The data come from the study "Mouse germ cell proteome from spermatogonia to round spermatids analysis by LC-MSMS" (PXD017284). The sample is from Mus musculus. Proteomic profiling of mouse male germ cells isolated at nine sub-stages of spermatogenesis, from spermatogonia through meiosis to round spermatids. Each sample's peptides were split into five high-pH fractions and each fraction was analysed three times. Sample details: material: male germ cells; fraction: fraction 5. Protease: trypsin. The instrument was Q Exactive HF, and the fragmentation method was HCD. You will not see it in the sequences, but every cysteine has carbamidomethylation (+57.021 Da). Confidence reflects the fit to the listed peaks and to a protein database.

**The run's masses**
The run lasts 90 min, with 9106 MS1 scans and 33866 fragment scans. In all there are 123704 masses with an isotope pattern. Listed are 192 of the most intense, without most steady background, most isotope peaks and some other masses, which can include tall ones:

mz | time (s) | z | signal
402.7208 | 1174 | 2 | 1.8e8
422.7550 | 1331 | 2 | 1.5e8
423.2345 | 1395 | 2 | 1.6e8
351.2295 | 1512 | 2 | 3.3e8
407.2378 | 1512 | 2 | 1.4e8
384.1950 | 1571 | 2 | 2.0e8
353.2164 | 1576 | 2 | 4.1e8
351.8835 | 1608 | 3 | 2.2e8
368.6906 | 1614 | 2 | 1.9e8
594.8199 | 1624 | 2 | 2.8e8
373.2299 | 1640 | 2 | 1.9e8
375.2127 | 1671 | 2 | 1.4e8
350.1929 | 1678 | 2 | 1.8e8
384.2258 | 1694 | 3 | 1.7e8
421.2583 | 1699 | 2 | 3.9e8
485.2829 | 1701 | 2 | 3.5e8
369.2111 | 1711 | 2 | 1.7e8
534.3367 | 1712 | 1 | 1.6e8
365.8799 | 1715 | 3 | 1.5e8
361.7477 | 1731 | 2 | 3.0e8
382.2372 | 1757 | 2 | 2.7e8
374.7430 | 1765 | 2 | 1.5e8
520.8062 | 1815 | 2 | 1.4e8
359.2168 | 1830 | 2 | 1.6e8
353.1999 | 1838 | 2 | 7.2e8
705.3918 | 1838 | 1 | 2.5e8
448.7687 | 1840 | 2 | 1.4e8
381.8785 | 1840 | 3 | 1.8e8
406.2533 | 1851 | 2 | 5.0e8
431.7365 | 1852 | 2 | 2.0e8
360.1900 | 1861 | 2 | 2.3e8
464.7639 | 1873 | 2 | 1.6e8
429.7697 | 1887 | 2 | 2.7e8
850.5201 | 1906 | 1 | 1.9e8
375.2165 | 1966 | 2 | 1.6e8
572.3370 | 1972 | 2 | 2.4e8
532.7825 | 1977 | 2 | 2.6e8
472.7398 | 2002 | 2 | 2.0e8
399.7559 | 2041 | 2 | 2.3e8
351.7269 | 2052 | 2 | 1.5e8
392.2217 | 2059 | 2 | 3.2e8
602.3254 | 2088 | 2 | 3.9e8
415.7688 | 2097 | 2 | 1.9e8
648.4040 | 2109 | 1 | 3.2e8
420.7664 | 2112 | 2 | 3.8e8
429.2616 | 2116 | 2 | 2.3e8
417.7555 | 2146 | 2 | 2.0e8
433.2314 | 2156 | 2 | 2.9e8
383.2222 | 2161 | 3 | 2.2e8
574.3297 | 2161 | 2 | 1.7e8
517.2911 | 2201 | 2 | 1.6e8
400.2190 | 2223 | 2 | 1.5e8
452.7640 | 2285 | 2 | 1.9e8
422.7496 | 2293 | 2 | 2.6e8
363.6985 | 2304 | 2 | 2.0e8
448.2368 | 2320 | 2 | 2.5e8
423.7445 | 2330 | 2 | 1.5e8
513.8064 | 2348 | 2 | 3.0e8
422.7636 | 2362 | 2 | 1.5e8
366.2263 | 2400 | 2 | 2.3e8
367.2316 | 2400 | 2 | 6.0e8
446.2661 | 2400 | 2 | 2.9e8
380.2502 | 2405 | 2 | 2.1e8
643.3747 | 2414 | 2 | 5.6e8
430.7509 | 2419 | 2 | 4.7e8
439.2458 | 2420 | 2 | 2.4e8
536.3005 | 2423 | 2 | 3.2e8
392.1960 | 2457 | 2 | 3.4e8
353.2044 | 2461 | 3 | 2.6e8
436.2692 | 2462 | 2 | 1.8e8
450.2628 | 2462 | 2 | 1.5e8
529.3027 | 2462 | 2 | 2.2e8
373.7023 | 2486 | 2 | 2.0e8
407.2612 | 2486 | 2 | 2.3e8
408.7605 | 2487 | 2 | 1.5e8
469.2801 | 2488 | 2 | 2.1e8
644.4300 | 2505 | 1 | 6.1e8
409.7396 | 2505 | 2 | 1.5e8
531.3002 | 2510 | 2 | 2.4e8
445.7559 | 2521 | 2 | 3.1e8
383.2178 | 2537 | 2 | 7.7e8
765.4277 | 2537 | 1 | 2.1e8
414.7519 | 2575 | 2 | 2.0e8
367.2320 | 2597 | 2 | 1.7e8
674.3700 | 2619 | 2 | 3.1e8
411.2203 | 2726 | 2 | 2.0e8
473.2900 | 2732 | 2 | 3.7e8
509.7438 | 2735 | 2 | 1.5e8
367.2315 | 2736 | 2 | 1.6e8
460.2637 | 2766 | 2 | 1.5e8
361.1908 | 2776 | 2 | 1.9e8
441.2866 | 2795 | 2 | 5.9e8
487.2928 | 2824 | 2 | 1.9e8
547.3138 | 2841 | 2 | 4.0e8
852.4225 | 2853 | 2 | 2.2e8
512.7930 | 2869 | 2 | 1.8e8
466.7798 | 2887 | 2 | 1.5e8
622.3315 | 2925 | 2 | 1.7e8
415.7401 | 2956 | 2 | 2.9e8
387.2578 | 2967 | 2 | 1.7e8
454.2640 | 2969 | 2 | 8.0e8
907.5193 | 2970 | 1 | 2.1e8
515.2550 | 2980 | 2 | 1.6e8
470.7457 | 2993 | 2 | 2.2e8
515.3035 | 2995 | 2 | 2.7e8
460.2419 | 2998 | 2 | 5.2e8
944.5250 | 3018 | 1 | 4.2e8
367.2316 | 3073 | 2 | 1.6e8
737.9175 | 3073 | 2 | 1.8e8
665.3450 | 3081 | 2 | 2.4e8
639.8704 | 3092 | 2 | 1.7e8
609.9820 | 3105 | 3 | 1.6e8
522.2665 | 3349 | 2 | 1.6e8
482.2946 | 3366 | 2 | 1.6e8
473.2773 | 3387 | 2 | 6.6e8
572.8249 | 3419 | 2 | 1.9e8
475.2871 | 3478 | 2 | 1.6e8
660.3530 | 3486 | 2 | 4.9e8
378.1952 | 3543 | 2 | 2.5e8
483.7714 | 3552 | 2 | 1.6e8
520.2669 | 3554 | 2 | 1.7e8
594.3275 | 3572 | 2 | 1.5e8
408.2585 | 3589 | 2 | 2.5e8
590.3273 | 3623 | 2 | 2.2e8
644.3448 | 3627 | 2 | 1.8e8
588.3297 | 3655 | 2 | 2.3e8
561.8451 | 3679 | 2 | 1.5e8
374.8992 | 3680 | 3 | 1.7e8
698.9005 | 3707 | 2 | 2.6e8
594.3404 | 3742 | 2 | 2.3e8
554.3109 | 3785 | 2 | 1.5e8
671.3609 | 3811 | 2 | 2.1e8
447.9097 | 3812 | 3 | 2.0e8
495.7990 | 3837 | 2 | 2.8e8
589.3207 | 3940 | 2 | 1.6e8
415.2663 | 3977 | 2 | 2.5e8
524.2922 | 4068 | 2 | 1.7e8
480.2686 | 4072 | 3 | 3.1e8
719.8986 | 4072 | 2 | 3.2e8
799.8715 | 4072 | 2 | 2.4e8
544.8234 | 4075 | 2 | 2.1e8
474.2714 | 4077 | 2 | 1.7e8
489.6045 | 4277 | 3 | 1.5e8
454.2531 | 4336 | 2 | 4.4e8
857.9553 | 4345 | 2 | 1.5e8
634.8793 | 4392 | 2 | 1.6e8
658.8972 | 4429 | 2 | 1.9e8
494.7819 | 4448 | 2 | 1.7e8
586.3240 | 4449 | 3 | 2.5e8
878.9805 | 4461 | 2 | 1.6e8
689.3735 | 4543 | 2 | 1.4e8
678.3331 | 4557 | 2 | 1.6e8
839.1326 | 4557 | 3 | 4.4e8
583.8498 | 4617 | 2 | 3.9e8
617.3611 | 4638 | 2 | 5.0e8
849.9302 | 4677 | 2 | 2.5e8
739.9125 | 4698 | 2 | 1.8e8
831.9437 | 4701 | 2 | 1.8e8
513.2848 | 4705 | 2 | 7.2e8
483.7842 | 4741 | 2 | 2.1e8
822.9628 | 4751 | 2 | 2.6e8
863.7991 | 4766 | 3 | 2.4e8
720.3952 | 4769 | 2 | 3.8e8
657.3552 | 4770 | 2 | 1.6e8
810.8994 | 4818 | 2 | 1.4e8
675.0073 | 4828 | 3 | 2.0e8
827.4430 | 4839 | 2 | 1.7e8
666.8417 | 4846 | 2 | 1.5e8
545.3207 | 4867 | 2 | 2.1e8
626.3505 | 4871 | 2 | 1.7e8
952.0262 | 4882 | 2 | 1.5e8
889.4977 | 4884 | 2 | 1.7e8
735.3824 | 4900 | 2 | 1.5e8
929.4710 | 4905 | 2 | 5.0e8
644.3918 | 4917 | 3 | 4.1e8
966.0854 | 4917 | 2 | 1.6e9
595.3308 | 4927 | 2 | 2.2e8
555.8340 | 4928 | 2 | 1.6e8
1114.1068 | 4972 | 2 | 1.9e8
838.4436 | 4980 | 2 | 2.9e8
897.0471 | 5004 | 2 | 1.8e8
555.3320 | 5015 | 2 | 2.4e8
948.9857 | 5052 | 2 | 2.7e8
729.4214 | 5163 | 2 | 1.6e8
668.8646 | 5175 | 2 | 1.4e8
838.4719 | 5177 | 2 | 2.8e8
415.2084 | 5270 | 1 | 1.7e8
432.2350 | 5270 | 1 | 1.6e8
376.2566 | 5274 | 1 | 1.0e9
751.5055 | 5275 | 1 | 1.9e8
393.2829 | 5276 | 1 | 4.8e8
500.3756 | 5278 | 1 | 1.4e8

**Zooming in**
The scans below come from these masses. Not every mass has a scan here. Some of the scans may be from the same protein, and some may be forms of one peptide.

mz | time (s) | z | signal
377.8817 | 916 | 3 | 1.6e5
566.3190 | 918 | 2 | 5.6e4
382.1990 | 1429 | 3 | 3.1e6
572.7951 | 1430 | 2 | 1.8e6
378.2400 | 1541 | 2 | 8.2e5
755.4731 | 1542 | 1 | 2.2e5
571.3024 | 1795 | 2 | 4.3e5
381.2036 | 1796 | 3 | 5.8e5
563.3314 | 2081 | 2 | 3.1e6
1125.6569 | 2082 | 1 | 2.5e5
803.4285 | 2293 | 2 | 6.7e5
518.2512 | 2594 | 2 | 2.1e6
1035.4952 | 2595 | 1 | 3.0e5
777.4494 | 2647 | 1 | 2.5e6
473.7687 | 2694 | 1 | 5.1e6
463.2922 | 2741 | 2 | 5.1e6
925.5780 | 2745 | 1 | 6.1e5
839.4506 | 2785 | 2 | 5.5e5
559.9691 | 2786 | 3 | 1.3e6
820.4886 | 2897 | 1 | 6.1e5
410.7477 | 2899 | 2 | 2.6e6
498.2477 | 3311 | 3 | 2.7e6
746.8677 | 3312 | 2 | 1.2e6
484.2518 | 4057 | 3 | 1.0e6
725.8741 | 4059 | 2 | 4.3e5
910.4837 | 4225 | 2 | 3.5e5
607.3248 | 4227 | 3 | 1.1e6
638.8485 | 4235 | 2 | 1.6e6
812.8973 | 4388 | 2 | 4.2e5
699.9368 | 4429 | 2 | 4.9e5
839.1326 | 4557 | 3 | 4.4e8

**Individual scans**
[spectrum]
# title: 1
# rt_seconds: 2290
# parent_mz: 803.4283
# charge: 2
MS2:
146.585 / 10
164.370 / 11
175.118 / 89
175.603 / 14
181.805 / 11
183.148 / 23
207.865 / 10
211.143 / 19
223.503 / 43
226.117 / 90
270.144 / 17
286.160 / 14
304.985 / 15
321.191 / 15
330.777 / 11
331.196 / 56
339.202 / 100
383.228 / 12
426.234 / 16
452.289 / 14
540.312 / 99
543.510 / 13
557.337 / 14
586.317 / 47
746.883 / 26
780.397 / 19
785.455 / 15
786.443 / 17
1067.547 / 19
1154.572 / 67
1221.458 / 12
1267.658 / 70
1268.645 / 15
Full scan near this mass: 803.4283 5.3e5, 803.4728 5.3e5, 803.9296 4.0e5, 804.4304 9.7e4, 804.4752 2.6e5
Annotation: 331.196 = y3, 586.317 = y6, 780.397 = y8, 1067.547 = y11, 1154.572 = y12, 1267.658 = y13, 746.883 = y15²⁺, 211.143 = b2, 339.202 = b3, 452.289 = b4, 321.191 = b3-H2O, 183.148 = a2, 226.117 = internal PQ, 426.234 = internal PQLS
Putative peptide: LPQLSTSVGHGPTPSK
Reliability: secure
From: S100P-binding protein (S100pbp, Q9D5K4)

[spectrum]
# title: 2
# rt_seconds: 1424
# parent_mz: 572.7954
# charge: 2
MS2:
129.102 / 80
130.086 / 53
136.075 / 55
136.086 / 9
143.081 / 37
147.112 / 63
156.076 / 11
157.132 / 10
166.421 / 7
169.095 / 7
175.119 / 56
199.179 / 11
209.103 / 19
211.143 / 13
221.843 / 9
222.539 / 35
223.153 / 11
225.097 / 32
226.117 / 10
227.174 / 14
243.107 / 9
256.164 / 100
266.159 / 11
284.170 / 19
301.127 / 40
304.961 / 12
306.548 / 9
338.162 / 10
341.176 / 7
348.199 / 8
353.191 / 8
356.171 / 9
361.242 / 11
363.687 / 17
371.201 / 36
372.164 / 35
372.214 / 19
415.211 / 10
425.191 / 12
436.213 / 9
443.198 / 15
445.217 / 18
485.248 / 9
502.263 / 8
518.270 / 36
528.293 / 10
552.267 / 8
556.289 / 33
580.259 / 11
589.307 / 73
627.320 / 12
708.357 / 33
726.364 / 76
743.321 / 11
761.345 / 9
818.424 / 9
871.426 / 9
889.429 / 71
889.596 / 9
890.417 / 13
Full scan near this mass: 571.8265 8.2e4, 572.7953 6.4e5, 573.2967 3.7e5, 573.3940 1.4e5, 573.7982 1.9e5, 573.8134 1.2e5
Annotation: 147.112 = y1, 284.170 = y2, 371.201 = y3, 518.270 = y4, 589.307 = y5, 726.364 = y6, 363.687 = y6²⁺, 889.429 = y7, 445.217 = y7²⁺, 143.081 = b2, 256.164 = b3, 556.289 = b5, 627.320 = b6, 129.102 = y1-H2O, 130.086 = y1-NH3, 266.159 = y2-H2O, 353.191 = y3-H2O, 708.357 = y6-H2O, 436.213 = y7-H2O²⁺, 528.293 = a5, 209.103 = internal HA, 225.097 = internal SH, 301.127 = internal YH, 356.171 = internal HAF, 372.164 = internal YHA, 443.198 = internal HAFS, 485.248 = internal AIYH, 136.075 = Y immonium
Putative peptide: AAIYHAFSHK
Reliability: secure
From: Ribonuclease P protein subunit p29 (Pop4, Q9CR08)

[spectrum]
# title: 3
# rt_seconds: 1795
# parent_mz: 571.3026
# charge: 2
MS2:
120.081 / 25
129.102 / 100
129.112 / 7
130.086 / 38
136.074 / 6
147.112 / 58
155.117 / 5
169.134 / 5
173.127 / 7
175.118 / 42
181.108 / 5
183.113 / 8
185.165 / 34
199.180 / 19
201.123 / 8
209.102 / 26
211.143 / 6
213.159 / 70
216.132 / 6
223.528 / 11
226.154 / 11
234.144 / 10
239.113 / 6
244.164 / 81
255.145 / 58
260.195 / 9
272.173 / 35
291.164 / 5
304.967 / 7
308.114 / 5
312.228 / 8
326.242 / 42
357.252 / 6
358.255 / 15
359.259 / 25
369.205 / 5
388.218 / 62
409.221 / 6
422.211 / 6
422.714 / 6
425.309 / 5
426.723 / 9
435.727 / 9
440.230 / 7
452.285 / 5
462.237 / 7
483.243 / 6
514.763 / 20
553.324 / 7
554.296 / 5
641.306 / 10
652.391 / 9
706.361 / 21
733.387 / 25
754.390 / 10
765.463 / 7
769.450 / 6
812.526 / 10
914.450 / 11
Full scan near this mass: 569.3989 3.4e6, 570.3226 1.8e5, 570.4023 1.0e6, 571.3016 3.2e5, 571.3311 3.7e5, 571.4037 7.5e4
Annotation: 147.112 = y1, 234.144 = y2, 291.164 = y3, 388.218 = y4, 733.387 = y7, 435.727 = y8²⁺, 514.763 = y10²⁺, 201.123 = b2, 409.221 = b4, 641.306 = b6, 754.390 = b7, 129.102 = y1-H2O, 130.086 = y1-NH3, 216.132 = y2-H2O, 426.723 = y8-H2O²⁺, 462.237 = y9-H2O²⁺, 183.113 = b2-H2O, 173.127 = a2, 244.164 = a3
Putative peptide: LSAHTMLPGSK
Reliability: secure
From: Ankyrin repeat domain-containing protein 11 (Ankrd11, E9Q4F7)

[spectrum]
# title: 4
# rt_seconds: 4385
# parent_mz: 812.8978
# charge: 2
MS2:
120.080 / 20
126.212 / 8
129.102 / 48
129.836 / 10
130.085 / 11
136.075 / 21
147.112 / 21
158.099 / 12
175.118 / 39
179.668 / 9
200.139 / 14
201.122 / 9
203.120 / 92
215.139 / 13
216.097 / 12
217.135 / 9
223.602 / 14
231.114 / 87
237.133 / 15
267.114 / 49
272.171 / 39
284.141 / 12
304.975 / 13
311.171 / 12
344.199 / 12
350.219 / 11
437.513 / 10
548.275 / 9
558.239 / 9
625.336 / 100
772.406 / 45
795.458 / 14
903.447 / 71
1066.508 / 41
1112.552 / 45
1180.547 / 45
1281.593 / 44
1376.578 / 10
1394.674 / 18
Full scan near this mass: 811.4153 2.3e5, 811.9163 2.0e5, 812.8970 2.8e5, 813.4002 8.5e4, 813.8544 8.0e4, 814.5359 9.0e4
Annotation: 175.118 = y1, 272.171 = y2, 625.336 = y5, 772.406 = y6, 903.447 = y7, 1066.508 = y8, 1180.547 = y9, 1281.593 = y10, 1394.674 = y11, 231.114 = b2, 344.199 = b3, 203.120 = a2, 215.139 = internal LT, 216.097 = internal TN, 120.080 = F immonium, 136.075 = Y immonium
Putative peptide: MVLTNYMFPQQPR
Reliability: secure
From: Erbin (Erbin, Q80TH2)

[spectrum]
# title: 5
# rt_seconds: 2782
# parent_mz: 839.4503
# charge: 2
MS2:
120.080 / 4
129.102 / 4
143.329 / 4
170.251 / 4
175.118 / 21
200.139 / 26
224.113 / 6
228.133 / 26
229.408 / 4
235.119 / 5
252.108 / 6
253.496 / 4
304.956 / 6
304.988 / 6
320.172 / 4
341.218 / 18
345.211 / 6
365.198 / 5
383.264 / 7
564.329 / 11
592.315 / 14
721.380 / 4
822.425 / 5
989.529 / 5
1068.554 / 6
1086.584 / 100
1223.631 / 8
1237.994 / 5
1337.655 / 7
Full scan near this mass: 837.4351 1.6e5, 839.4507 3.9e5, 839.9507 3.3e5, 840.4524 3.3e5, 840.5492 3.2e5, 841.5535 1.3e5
Annotation: 175.118 = y1, 989.529 = y10, 1086.584 = y11, 1223.631 = y12, 228.133 = b2, 341.218 = b3, 592.315 = b5, 1068.554 = y11-H2O, 200.139 = a2, 224.113 = internal NH-CO, 235.119 = internal HP, 252.108 = internal NH
Putative peptide: NLLNHPTANSGASILR
Reliability: probable
From: Folylpolyglutamate synthase, mitochondrial (Fpgs, P48760)

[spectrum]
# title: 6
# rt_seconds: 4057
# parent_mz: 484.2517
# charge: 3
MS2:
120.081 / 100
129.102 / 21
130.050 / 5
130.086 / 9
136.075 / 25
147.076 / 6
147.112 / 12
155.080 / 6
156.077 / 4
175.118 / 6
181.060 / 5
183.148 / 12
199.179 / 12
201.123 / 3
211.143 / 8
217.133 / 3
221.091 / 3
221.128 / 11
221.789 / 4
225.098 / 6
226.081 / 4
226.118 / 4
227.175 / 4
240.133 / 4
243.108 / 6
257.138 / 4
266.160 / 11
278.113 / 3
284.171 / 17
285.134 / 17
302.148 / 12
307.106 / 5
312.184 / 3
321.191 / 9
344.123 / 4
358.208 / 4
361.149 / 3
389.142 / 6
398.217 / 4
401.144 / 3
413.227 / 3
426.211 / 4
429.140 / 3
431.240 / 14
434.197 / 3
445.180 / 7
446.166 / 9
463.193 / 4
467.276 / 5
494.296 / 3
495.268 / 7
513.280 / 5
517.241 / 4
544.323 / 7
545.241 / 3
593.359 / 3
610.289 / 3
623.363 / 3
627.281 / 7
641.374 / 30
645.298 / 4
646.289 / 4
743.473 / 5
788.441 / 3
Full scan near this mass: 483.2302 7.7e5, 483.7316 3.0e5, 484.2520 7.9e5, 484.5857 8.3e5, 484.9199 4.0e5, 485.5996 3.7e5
Annotation: 147.112 = y1, 284.171 = y2, 431.240 = y3, 544.323 = y4, 641.374 = y5, 321.191 = y5²⁺, 788.441 = y6, 243.108 = b2, 463.193 = b4, 129.102 = y1-H2O, 130.086 = y1-NH3, 266.160 = y2-H2O, 413.227 = y3-H2O, 225.098 = b2-H2O, 226.081 = b2-NH3, 389.142 = b3-NH3, 445.180 = b4-H2O, 446.166 = b4-NH3, 645.298 = b6-H2O, 646.289 = b6-NH3, 183.148 = internal PI-CO, 201.123 = internal VT, 211.143 = internal PI, 221.091 = internal YG, 257.138 = internal FH-CO, 278.113 = internal NY, 285.134 = internal FH, 398.217 = internal IFH, 495.268 = internal PIFH, 120.081 = F immonium, 136.075 = Y immonium
Putative peptide: QNYGVTFPIFHK
Reliability: secure
From: Probable glutathione peroxidase 8 (Gpx8, Q9D7B7)

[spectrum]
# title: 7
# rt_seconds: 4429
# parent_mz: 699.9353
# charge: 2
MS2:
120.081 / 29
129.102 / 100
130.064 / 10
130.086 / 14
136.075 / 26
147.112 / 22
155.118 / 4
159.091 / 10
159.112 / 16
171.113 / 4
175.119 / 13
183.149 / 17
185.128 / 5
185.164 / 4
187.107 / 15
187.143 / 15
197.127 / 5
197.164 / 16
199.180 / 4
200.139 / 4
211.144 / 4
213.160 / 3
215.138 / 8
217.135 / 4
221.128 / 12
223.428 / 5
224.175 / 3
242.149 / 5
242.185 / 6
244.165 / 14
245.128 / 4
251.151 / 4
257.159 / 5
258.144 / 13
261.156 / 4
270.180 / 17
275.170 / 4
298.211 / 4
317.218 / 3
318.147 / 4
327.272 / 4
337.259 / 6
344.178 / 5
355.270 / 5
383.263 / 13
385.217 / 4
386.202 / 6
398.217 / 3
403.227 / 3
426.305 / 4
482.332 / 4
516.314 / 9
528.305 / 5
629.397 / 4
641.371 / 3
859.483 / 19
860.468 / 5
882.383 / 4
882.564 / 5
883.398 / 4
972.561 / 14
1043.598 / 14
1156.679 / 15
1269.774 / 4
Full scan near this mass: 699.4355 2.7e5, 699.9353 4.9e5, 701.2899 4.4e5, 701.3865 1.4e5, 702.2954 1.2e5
Annotation: 147.112 = y1, 275.170 = y2, 403.227 = y3, 516.314 = y4, 629.397 = y5, 859.483 = y7, 972.561 = y8, 1043.598 = y9, 1156.679 = y10, 1269.774 = y11, 242.185 = b2, 355.270 = b3, 426.305 = b4, 882.564 = b8, 129.102 = y1-H2O, 130.086 = y1-NH3, 257.159 = y2-H2O, 258.144 = y2-NH3, 385.217 = y3-H2O, 386.202 = y3-NH3, 224.175 = b2-H2O, 337.259 = b3-H2O, 327.272 = a3, 298.211 = internal LLA, 344.178 = internal ITE
Putative peptide: KLLAITELLQQK at M+1
Reliability: secure
From: Ras GTPase-activating protein 1 (Rasa1, E9PYG6)

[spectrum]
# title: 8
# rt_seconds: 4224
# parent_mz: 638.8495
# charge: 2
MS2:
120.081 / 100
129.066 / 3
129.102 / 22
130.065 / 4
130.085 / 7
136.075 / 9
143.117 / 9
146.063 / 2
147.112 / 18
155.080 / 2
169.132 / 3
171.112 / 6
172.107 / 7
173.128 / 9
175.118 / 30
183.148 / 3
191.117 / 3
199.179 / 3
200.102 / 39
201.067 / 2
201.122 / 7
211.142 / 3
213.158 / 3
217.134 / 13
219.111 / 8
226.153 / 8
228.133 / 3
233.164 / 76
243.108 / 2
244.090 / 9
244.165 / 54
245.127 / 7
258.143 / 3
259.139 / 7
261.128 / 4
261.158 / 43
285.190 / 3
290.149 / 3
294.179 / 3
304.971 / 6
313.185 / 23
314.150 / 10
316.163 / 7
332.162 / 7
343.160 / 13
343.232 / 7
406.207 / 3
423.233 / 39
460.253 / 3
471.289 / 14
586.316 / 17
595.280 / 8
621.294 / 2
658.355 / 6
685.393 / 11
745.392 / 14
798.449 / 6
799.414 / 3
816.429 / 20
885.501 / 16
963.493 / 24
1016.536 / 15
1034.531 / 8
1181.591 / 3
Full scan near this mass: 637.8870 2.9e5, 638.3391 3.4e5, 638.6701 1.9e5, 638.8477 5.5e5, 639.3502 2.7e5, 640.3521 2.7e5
Annotation: 147.112 = y1, 244.165 = y2, 343.232 = y3, 471.289 = y4, 586.316 = y5, 885.501 = y8, 1016.536 = y9, 261.158 = b2, 129.102 = y1-H2O, 130.085 = y1-NH3, 226.153 = y2-H2O, 233.164 = a2, 173.128 = internal SL-CO, 201.122 = internal SL, 213.158 = internal LV, 228.133 = internal QV, 244.090 = internal N(+0.98)Q, 314.150 = internal LMS-H2O, 332.162 = internal LMS, 343.160 = internal VN(+0.98)Q, 120.081 = F immonium
Putative peptide: FLMSLVN(+0.98)QVPK
Reliability: secure
From: Eukaryotic translation initiation factor 3 subunit F (Eif3f, Q9DCH4)

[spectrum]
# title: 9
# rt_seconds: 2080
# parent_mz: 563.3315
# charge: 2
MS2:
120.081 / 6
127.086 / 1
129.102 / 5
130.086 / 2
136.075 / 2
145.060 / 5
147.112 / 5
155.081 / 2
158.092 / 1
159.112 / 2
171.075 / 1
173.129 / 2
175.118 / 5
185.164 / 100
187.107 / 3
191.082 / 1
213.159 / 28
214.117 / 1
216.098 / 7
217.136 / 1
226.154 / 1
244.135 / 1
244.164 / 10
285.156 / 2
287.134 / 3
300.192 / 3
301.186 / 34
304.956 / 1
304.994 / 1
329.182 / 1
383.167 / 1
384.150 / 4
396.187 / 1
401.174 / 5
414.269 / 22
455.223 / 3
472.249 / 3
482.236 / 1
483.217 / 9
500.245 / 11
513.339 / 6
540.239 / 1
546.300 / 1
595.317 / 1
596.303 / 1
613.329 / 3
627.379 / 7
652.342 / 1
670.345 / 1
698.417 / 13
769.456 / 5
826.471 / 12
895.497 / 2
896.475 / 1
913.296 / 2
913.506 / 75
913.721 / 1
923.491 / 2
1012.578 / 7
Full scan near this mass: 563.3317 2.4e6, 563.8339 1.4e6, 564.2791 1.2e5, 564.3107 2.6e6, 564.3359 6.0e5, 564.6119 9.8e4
Annotation: 147.112 = y1, 244.164 = y2, 301.186 = y3, 414.269 = y4, 513.339 = y5, 627.379 = y6, 698.417 = y7, 769.456 = y8, 826.471 = y9, 913.506 = y10, 1012.578 = y11, 213.159 = b2, 300.192 = b3, 613.329 = b7, 129.102 = y1-H2O, 130.086 = y1-NH3, 226.154 = y2-H2O, 895.497 = y10-H2O, 896.475 = y10-NH3, 595.317 = b7-H2O, 596.303 = b7-NH3, 185.164 = a2, 127.086 = internal GP-CO, 145.060 = internal SG, 155.081 = internal GP, 159.112 = internal VS-CO, 187.107 = internal VS, 214.117 = internal NV, 216.098 = internal SGA, 285.156 = internal ANV, 287.134 = internal SGAA
Putative peptide: IVSGAANVIGPK
Reliability: secure
From: Protein FAM3A (Fam3a, Q9D8T0)

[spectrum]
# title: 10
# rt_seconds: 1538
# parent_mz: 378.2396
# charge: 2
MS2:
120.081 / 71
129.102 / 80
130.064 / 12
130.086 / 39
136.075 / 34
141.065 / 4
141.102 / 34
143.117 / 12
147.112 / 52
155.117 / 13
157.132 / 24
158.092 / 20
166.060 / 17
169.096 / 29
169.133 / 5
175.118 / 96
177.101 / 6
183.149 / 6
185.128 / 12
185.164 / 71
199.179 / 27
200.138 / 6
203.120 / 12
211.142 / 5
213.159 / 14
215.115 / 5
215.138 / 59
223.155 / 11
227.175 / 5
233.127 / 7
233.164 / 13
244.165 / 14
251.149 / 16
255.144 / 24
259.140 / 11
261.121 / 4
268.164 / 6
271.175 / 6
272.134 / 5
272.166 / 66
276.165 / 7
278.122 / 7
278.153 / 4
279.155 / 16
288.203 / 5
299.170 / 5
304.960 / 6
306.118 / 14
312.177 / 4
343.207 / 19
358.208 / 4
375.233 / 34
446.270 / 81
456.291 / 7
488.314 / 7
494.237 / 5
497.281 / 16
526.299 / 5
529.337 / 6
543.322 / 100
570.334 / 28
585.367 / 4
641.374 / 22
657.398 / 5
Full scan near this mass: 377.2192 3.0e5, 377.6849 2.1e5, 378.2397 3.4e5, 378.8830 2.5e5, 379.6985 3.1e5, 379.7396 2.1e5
Annotation: 175.118 = y1, 276.165 = y2, 375.233 = y3, 446.270 = y4, 543.322 = y5, 272.166 = y5²⁺, 213.159 = b2, 158.092 = y1-NH3, 259.140 = y2-NH3, 358.208 = y3-NH3, 526.299 = y5-NH3, 185.164 = a2, 268.164 = internal VPA
Putative peptide: LVPAVTR
Reliability: probable
From: Erbin (Erbin, Q80TH2)

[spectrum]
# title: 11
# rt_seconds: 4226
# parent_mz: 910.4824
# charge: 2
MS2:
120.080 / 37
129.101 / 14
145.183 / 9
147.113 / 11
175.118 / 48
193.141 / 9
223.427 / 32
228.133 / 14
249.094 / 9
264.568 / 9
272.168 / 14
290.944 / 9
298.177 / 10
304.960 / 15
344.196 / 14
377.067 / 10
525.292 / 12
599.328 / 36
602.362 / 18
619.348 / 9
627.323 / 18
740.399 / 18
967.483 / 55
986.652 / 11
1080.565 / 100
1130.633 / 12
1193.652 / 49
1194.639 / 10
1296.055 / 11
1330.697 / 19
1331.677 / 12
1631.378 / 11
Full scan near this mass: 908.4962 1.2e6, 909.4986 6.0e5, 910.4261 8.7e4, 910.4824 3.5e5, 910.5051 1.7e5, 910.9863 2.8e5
Annotation: 175.118 = y1, 602.362 = y5, 967.483 = y8, 1080.565 = y9, 1193.652 = y10, 1330.697 = y11, 627.323 = b5, 740.399 = b6, 344.196 = b3-H2O, 599.328 = a5, 228.133 = internal VQ, 120.080 = F immonium
Putative peptide: LTFQHILSYDTVVQR
Reliability: probable
From: Mitochondrial ribonuclease P catalytic subunit (Prorp, Q8JZY4)

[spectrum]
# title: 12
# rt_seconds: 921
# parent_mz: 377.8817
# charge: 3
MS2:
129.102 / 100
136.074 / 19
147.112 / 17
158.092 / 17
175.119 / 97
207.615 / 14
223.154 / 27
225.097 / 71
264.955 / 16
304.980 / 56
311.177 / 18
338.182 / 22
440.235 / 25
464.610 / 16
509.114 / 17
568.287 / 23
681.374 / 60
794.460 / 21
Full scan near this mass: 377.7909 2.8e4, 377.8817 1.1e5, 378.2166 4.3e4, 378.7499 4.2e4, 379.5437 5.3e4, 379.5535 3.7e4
Annotation: 175.119 = y1, 440.235 = y3, 568.287 = y4, 681.374 = y5, 794.460 = y6, 311.177 = y7³⁺, 338.182 = b3, 158.092 = y1-NH3, 225.097 = internal SH
Putative peptide: LSHLIQHQR
Reliability: secure
From: Zinc finger protein 250 (Znf250, Q7TNU6) (or a close relative)

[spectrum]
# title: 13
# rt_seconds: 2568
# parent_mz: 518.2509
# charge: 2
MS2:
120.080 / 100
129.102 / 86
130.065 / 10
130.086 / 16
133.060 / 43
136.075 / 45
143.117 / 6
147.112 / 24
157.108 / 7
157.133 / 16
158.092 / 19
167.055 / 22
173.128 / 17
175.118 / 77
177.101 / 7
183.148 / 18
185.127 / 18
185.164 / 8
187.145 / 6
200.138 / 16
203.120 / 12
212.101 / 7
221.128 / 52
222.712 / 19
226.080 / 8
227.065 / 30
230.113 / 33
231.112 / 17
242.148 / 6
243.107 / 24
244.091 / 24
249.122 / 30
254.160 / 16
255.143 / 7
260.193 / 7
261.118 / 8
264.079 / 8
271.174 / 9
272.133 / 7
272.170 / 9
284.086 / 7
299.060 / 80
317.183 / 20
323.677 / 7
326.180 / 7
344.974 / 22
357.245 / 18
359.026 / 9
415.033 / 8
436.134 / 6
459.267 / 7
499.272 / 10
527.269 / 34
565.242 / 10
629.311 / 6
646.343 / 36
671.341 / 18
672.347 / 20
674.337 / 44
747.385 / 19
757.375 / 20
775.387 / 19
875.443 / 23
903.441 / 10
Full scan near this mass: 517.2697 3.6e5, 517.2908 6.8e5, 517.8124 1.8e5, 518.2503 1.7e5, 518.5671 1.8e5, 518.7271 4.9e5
Annotation: 133.060 = y1, 261.118 = y2, 254.160 = b2, 527.269 = b4, 674.337 = b5, 775.387 = b6, 903.441 = b7, 243.107 = y2-H2O, 244.091 = y2-NH3, 757.375 = b6-H2O, 499.272 = a4, 646.343 = a5, 747.385 = a6, 875.443 = a7, 120.080 = F immonium
Putative peptide: RPSWFTQN
Reliability: secure
From: Large ribosomal subunit protein bL32m (Mrpl32, Q9DCI9)

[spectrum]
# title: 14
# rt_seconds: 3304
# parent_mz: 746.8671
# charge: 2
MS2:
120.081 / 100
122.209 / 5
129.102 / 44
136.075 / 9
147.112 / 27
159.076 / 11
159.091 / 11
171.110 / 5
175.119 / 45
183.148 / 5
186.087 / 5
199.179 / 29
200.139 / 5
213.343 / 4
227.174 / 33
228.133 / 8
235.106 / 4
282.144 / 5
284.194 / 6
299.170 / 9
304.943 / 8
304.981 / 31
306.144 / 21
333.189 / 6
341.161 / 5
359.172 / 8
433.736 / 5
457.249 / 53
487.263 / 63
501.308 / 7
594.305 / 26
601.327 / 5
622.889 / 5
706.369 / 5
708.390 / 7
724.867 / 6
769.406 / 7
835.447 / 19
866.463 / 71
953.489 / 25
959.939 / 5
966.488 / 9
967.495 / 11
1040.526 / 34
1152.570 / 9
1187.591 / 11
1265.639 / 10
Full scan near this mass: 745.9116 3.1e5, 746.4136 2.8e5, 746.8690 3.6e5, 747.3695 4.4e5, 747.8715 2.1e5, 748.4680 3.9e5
Annotation: 175.119 = y1, 501.308 = y4, 769.406 = y6, 866.463 = y7, 433.736 = y7²⁺, 953.489 = y8, 1040.526 = y9, 1187.591 = y10, 594.305 = y10²⁺, 159.076 = b2, 306.144 = b3, 200.139 = internal VQ-CO, 228.133 = internal VQ, 235.106 = internal FS, 359.172 = internal MVQ, 120.081 = F immonium
Putative peptide: TGFFSSPHMVQVR
Reliability: secure
From: Folylpolyglutamate synthase, mitochondrial (Fpgs, P48760)

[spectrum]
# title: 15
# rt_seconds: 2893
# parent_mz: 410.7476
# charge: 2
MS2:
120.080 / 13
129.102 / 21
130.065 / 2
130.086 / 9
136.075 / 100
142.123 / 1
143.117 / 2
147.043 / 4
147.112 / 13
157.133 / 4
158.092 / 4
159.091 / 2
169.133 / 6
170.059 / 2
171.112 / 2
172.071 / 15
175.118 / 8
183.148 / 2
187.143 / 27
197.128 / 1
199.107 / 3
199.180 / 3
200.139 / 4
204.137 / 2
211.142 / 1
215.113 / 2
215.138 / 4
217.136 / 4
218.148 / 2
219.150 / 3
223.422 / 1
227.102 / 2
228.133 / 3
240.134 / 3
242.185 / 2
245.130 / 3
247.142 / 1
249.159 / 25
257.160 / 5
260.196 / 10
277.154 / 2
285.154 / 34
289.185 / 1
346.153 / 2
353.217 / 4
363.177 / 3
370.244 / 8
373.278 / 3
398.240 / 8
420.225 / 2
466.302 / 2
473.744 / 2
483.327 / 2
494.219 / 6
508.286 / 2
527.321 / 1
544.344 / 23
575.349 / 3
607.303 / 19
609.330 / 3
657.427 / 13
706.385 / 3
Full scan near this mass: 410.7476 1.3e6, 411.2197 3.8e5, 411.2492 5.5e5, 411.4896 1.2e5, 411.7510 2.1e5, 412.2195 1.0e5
Annotation: 147.112 = y1, 260.196 = y2, 373.278 = y3, 544.344 = y5, 657.427 = y6, 277.154 = b2, 129.102 = y1-H2O, 130.086 = y1-NH3, 242.185 = y2-H2O, 527.321 = y5-NH3, 249.159 = a2, 143.117 = internal LG-CO, 171.112 = internal LG, 172.071 = internal GN, 200.139 = internal NL-CO, 228.133 = internal NL, 285.154 = internal LGN, 398.240 = internal LGNL, 136.075 = Y immonium
Putative peptide: YLGNLIK
Reliability: secure
From: Ran-binding protein 17 (Ranbp17, Q99NF8)

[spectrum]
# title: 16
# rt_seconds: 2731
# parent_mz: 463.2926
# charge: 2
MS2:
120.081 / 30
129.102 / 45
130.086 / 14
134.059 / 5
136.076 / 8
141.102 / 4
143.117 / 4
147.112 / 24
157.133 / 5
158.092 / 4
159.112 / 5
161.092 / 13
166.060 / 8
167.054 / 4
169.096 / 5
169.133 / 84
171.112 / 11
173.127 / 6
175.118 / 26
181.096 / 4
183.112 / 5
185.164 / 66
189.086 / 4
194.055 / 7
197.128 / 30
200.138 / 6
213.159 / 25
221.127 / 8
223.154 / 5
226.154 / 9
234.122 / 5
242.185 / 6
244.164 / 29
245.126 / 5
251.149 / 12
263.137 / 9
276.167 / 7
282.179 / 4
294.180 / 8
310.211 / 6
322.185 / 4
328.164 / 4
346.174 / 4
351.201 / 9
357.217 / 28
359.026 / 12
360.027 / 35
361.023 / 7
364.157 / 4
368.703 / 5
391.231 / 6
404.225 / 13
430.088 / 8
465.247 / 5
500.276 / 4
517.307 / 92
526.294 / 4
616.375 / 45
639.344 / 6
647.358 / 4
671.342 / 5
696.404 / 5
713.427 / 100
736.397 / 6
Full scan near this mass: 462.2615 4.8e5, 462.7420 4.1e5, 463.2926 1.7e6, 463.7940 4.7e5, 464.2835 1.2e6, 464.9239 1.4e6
Annotation: 175.118 = y1, 276.167 = y2, 404.225 = y3, 517.307 = y4, 616.375 = y5, 713.427 = y6, 357.217 = y6²⁺, 213.159 = b2, 310.211 = b3, 158.092 = y1-NH3, 500.276 = y4-NH3, 696.404 = y6-NH3, 185.164 = a2, 169.133 = internal PV-CO, 197.128 = internal PV
Putative peptide: VIPVLQTR
Reliability: secure
From: S100P-binding protein (S100pbp, Q9D5K4)

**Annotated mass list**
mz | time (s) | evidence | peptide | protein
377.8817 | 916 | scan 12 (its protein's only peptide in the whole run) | LSHLIQHQR | Znf250 (or a close relative) (rests on one peptide)
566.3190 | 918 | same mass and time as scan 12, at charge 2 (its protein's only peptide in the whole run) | LSHLIQHQR | Znf250 (or a close relative) (rests on one peptide)
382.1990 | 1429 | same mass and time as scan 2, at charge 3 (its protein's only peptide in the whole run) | AAIYHAFSHK | Pop4 (rests on one peptide)
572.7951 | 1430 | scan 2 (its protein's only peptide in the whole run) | AAIYHAFSHK | Pop4 (rests on one peptide)
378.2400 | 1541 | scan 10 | LVPAVTR | Erbin
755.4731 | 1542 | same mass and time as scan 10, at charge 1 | LVPAVTR | Erbin
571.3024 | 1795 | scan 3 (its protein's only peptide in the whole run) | LSAHTMLPGSK | Ankrd11 (rests on one peptide)
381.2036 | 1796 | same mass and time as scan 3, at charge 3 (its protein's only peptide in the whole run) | LSAHTMLPGSK | Ankrd11 (rests on one peptide)
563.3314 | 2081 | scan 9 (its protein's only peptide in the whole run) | IVSGAANVIGPK | Fam3a (rests on one peptide)
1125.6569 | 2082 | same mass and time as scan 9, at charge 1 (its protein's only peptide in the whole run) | IVSGAANVIGPK | Fam3a (rests on one peptide)
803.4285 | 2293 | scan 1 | LPQLSTSVGHGPTPSK | S100pbp
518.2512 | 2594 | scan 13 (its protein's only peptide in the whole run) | RPSWFTQN | Mrpl32 (rests on one peptide)
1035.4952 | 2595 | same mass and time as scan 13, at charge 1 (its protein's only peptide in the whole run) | RPSWFTQN | Mrpl32 (rests on one peptide)
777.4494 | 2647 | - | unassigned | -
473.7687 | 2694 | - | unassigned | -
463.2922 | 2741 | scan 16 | VIPVLQTR | S100pbp
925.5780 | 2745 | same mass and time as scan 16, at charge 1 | VIPVLQTR | S100pbp
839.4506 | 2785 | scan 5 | NLLNHPTANSGASILR | Fpgs
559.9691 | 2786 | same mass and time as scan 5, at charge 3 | NLLNHPTANSGASILR | Fpgs
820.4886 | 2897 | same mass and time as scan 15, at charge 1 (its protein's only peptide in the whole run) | YLGNLIK | Ranbp17 (rests on one peptide)
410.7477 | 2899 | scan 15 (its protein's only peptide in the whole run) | YLGNLIK | Ranbp17 (rests on one peptide)
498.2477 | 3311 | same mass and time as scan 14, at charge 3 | TGFFSSPHMVQVR | Fpgs
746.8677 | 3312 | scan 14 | TGFFSSPHMVQVR | Fpgs
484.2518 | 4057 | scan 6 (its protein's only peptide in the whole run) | QNYGVTFPIFHK | Gpx8 (rests on one peptide)
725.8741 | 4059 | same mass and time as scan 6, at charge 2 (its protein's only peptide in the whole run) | QNYGVTFPIFHK | Gpx8 (rests on one peptide)
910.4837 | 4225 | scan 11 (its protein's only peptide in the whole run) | LTFQHILSYDTVVQR | Prorp (rests on one peptide)
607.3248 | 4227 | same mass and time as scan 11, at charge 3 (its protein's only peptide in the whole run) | LTFQHILSYDTVVQR | Prorp (rests on one peptide)
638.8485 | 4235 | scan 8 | FLMSLVN(+0.98)QVPK | Eif3f
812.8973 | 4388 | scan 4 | MVLTNYMFPQQPR | Erbin
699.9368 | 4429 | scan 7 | KLLAITELLQQK at M+1 | Rasa1
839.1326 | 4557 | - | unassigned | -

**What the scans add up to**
- Scans 1 and 16: 2 peptides of S100P-binding protein (S100pbp, Q9D5K4). These scans cover residues 104-119 and 282-289 of its 396 residues.
- Scans 4 and 10: 2 peptides of Erbin (Erbin, Q80TH2). These scans cover residues 420-432 and 1063-1069 of its 1402 residues.
- Scans 5 and 14: 2 peptides of Folylpolyglutamate synthase, mitochondrial (Fpgs, P48760). These scans cover residues 125-137 and 543-558 of its 587 residues.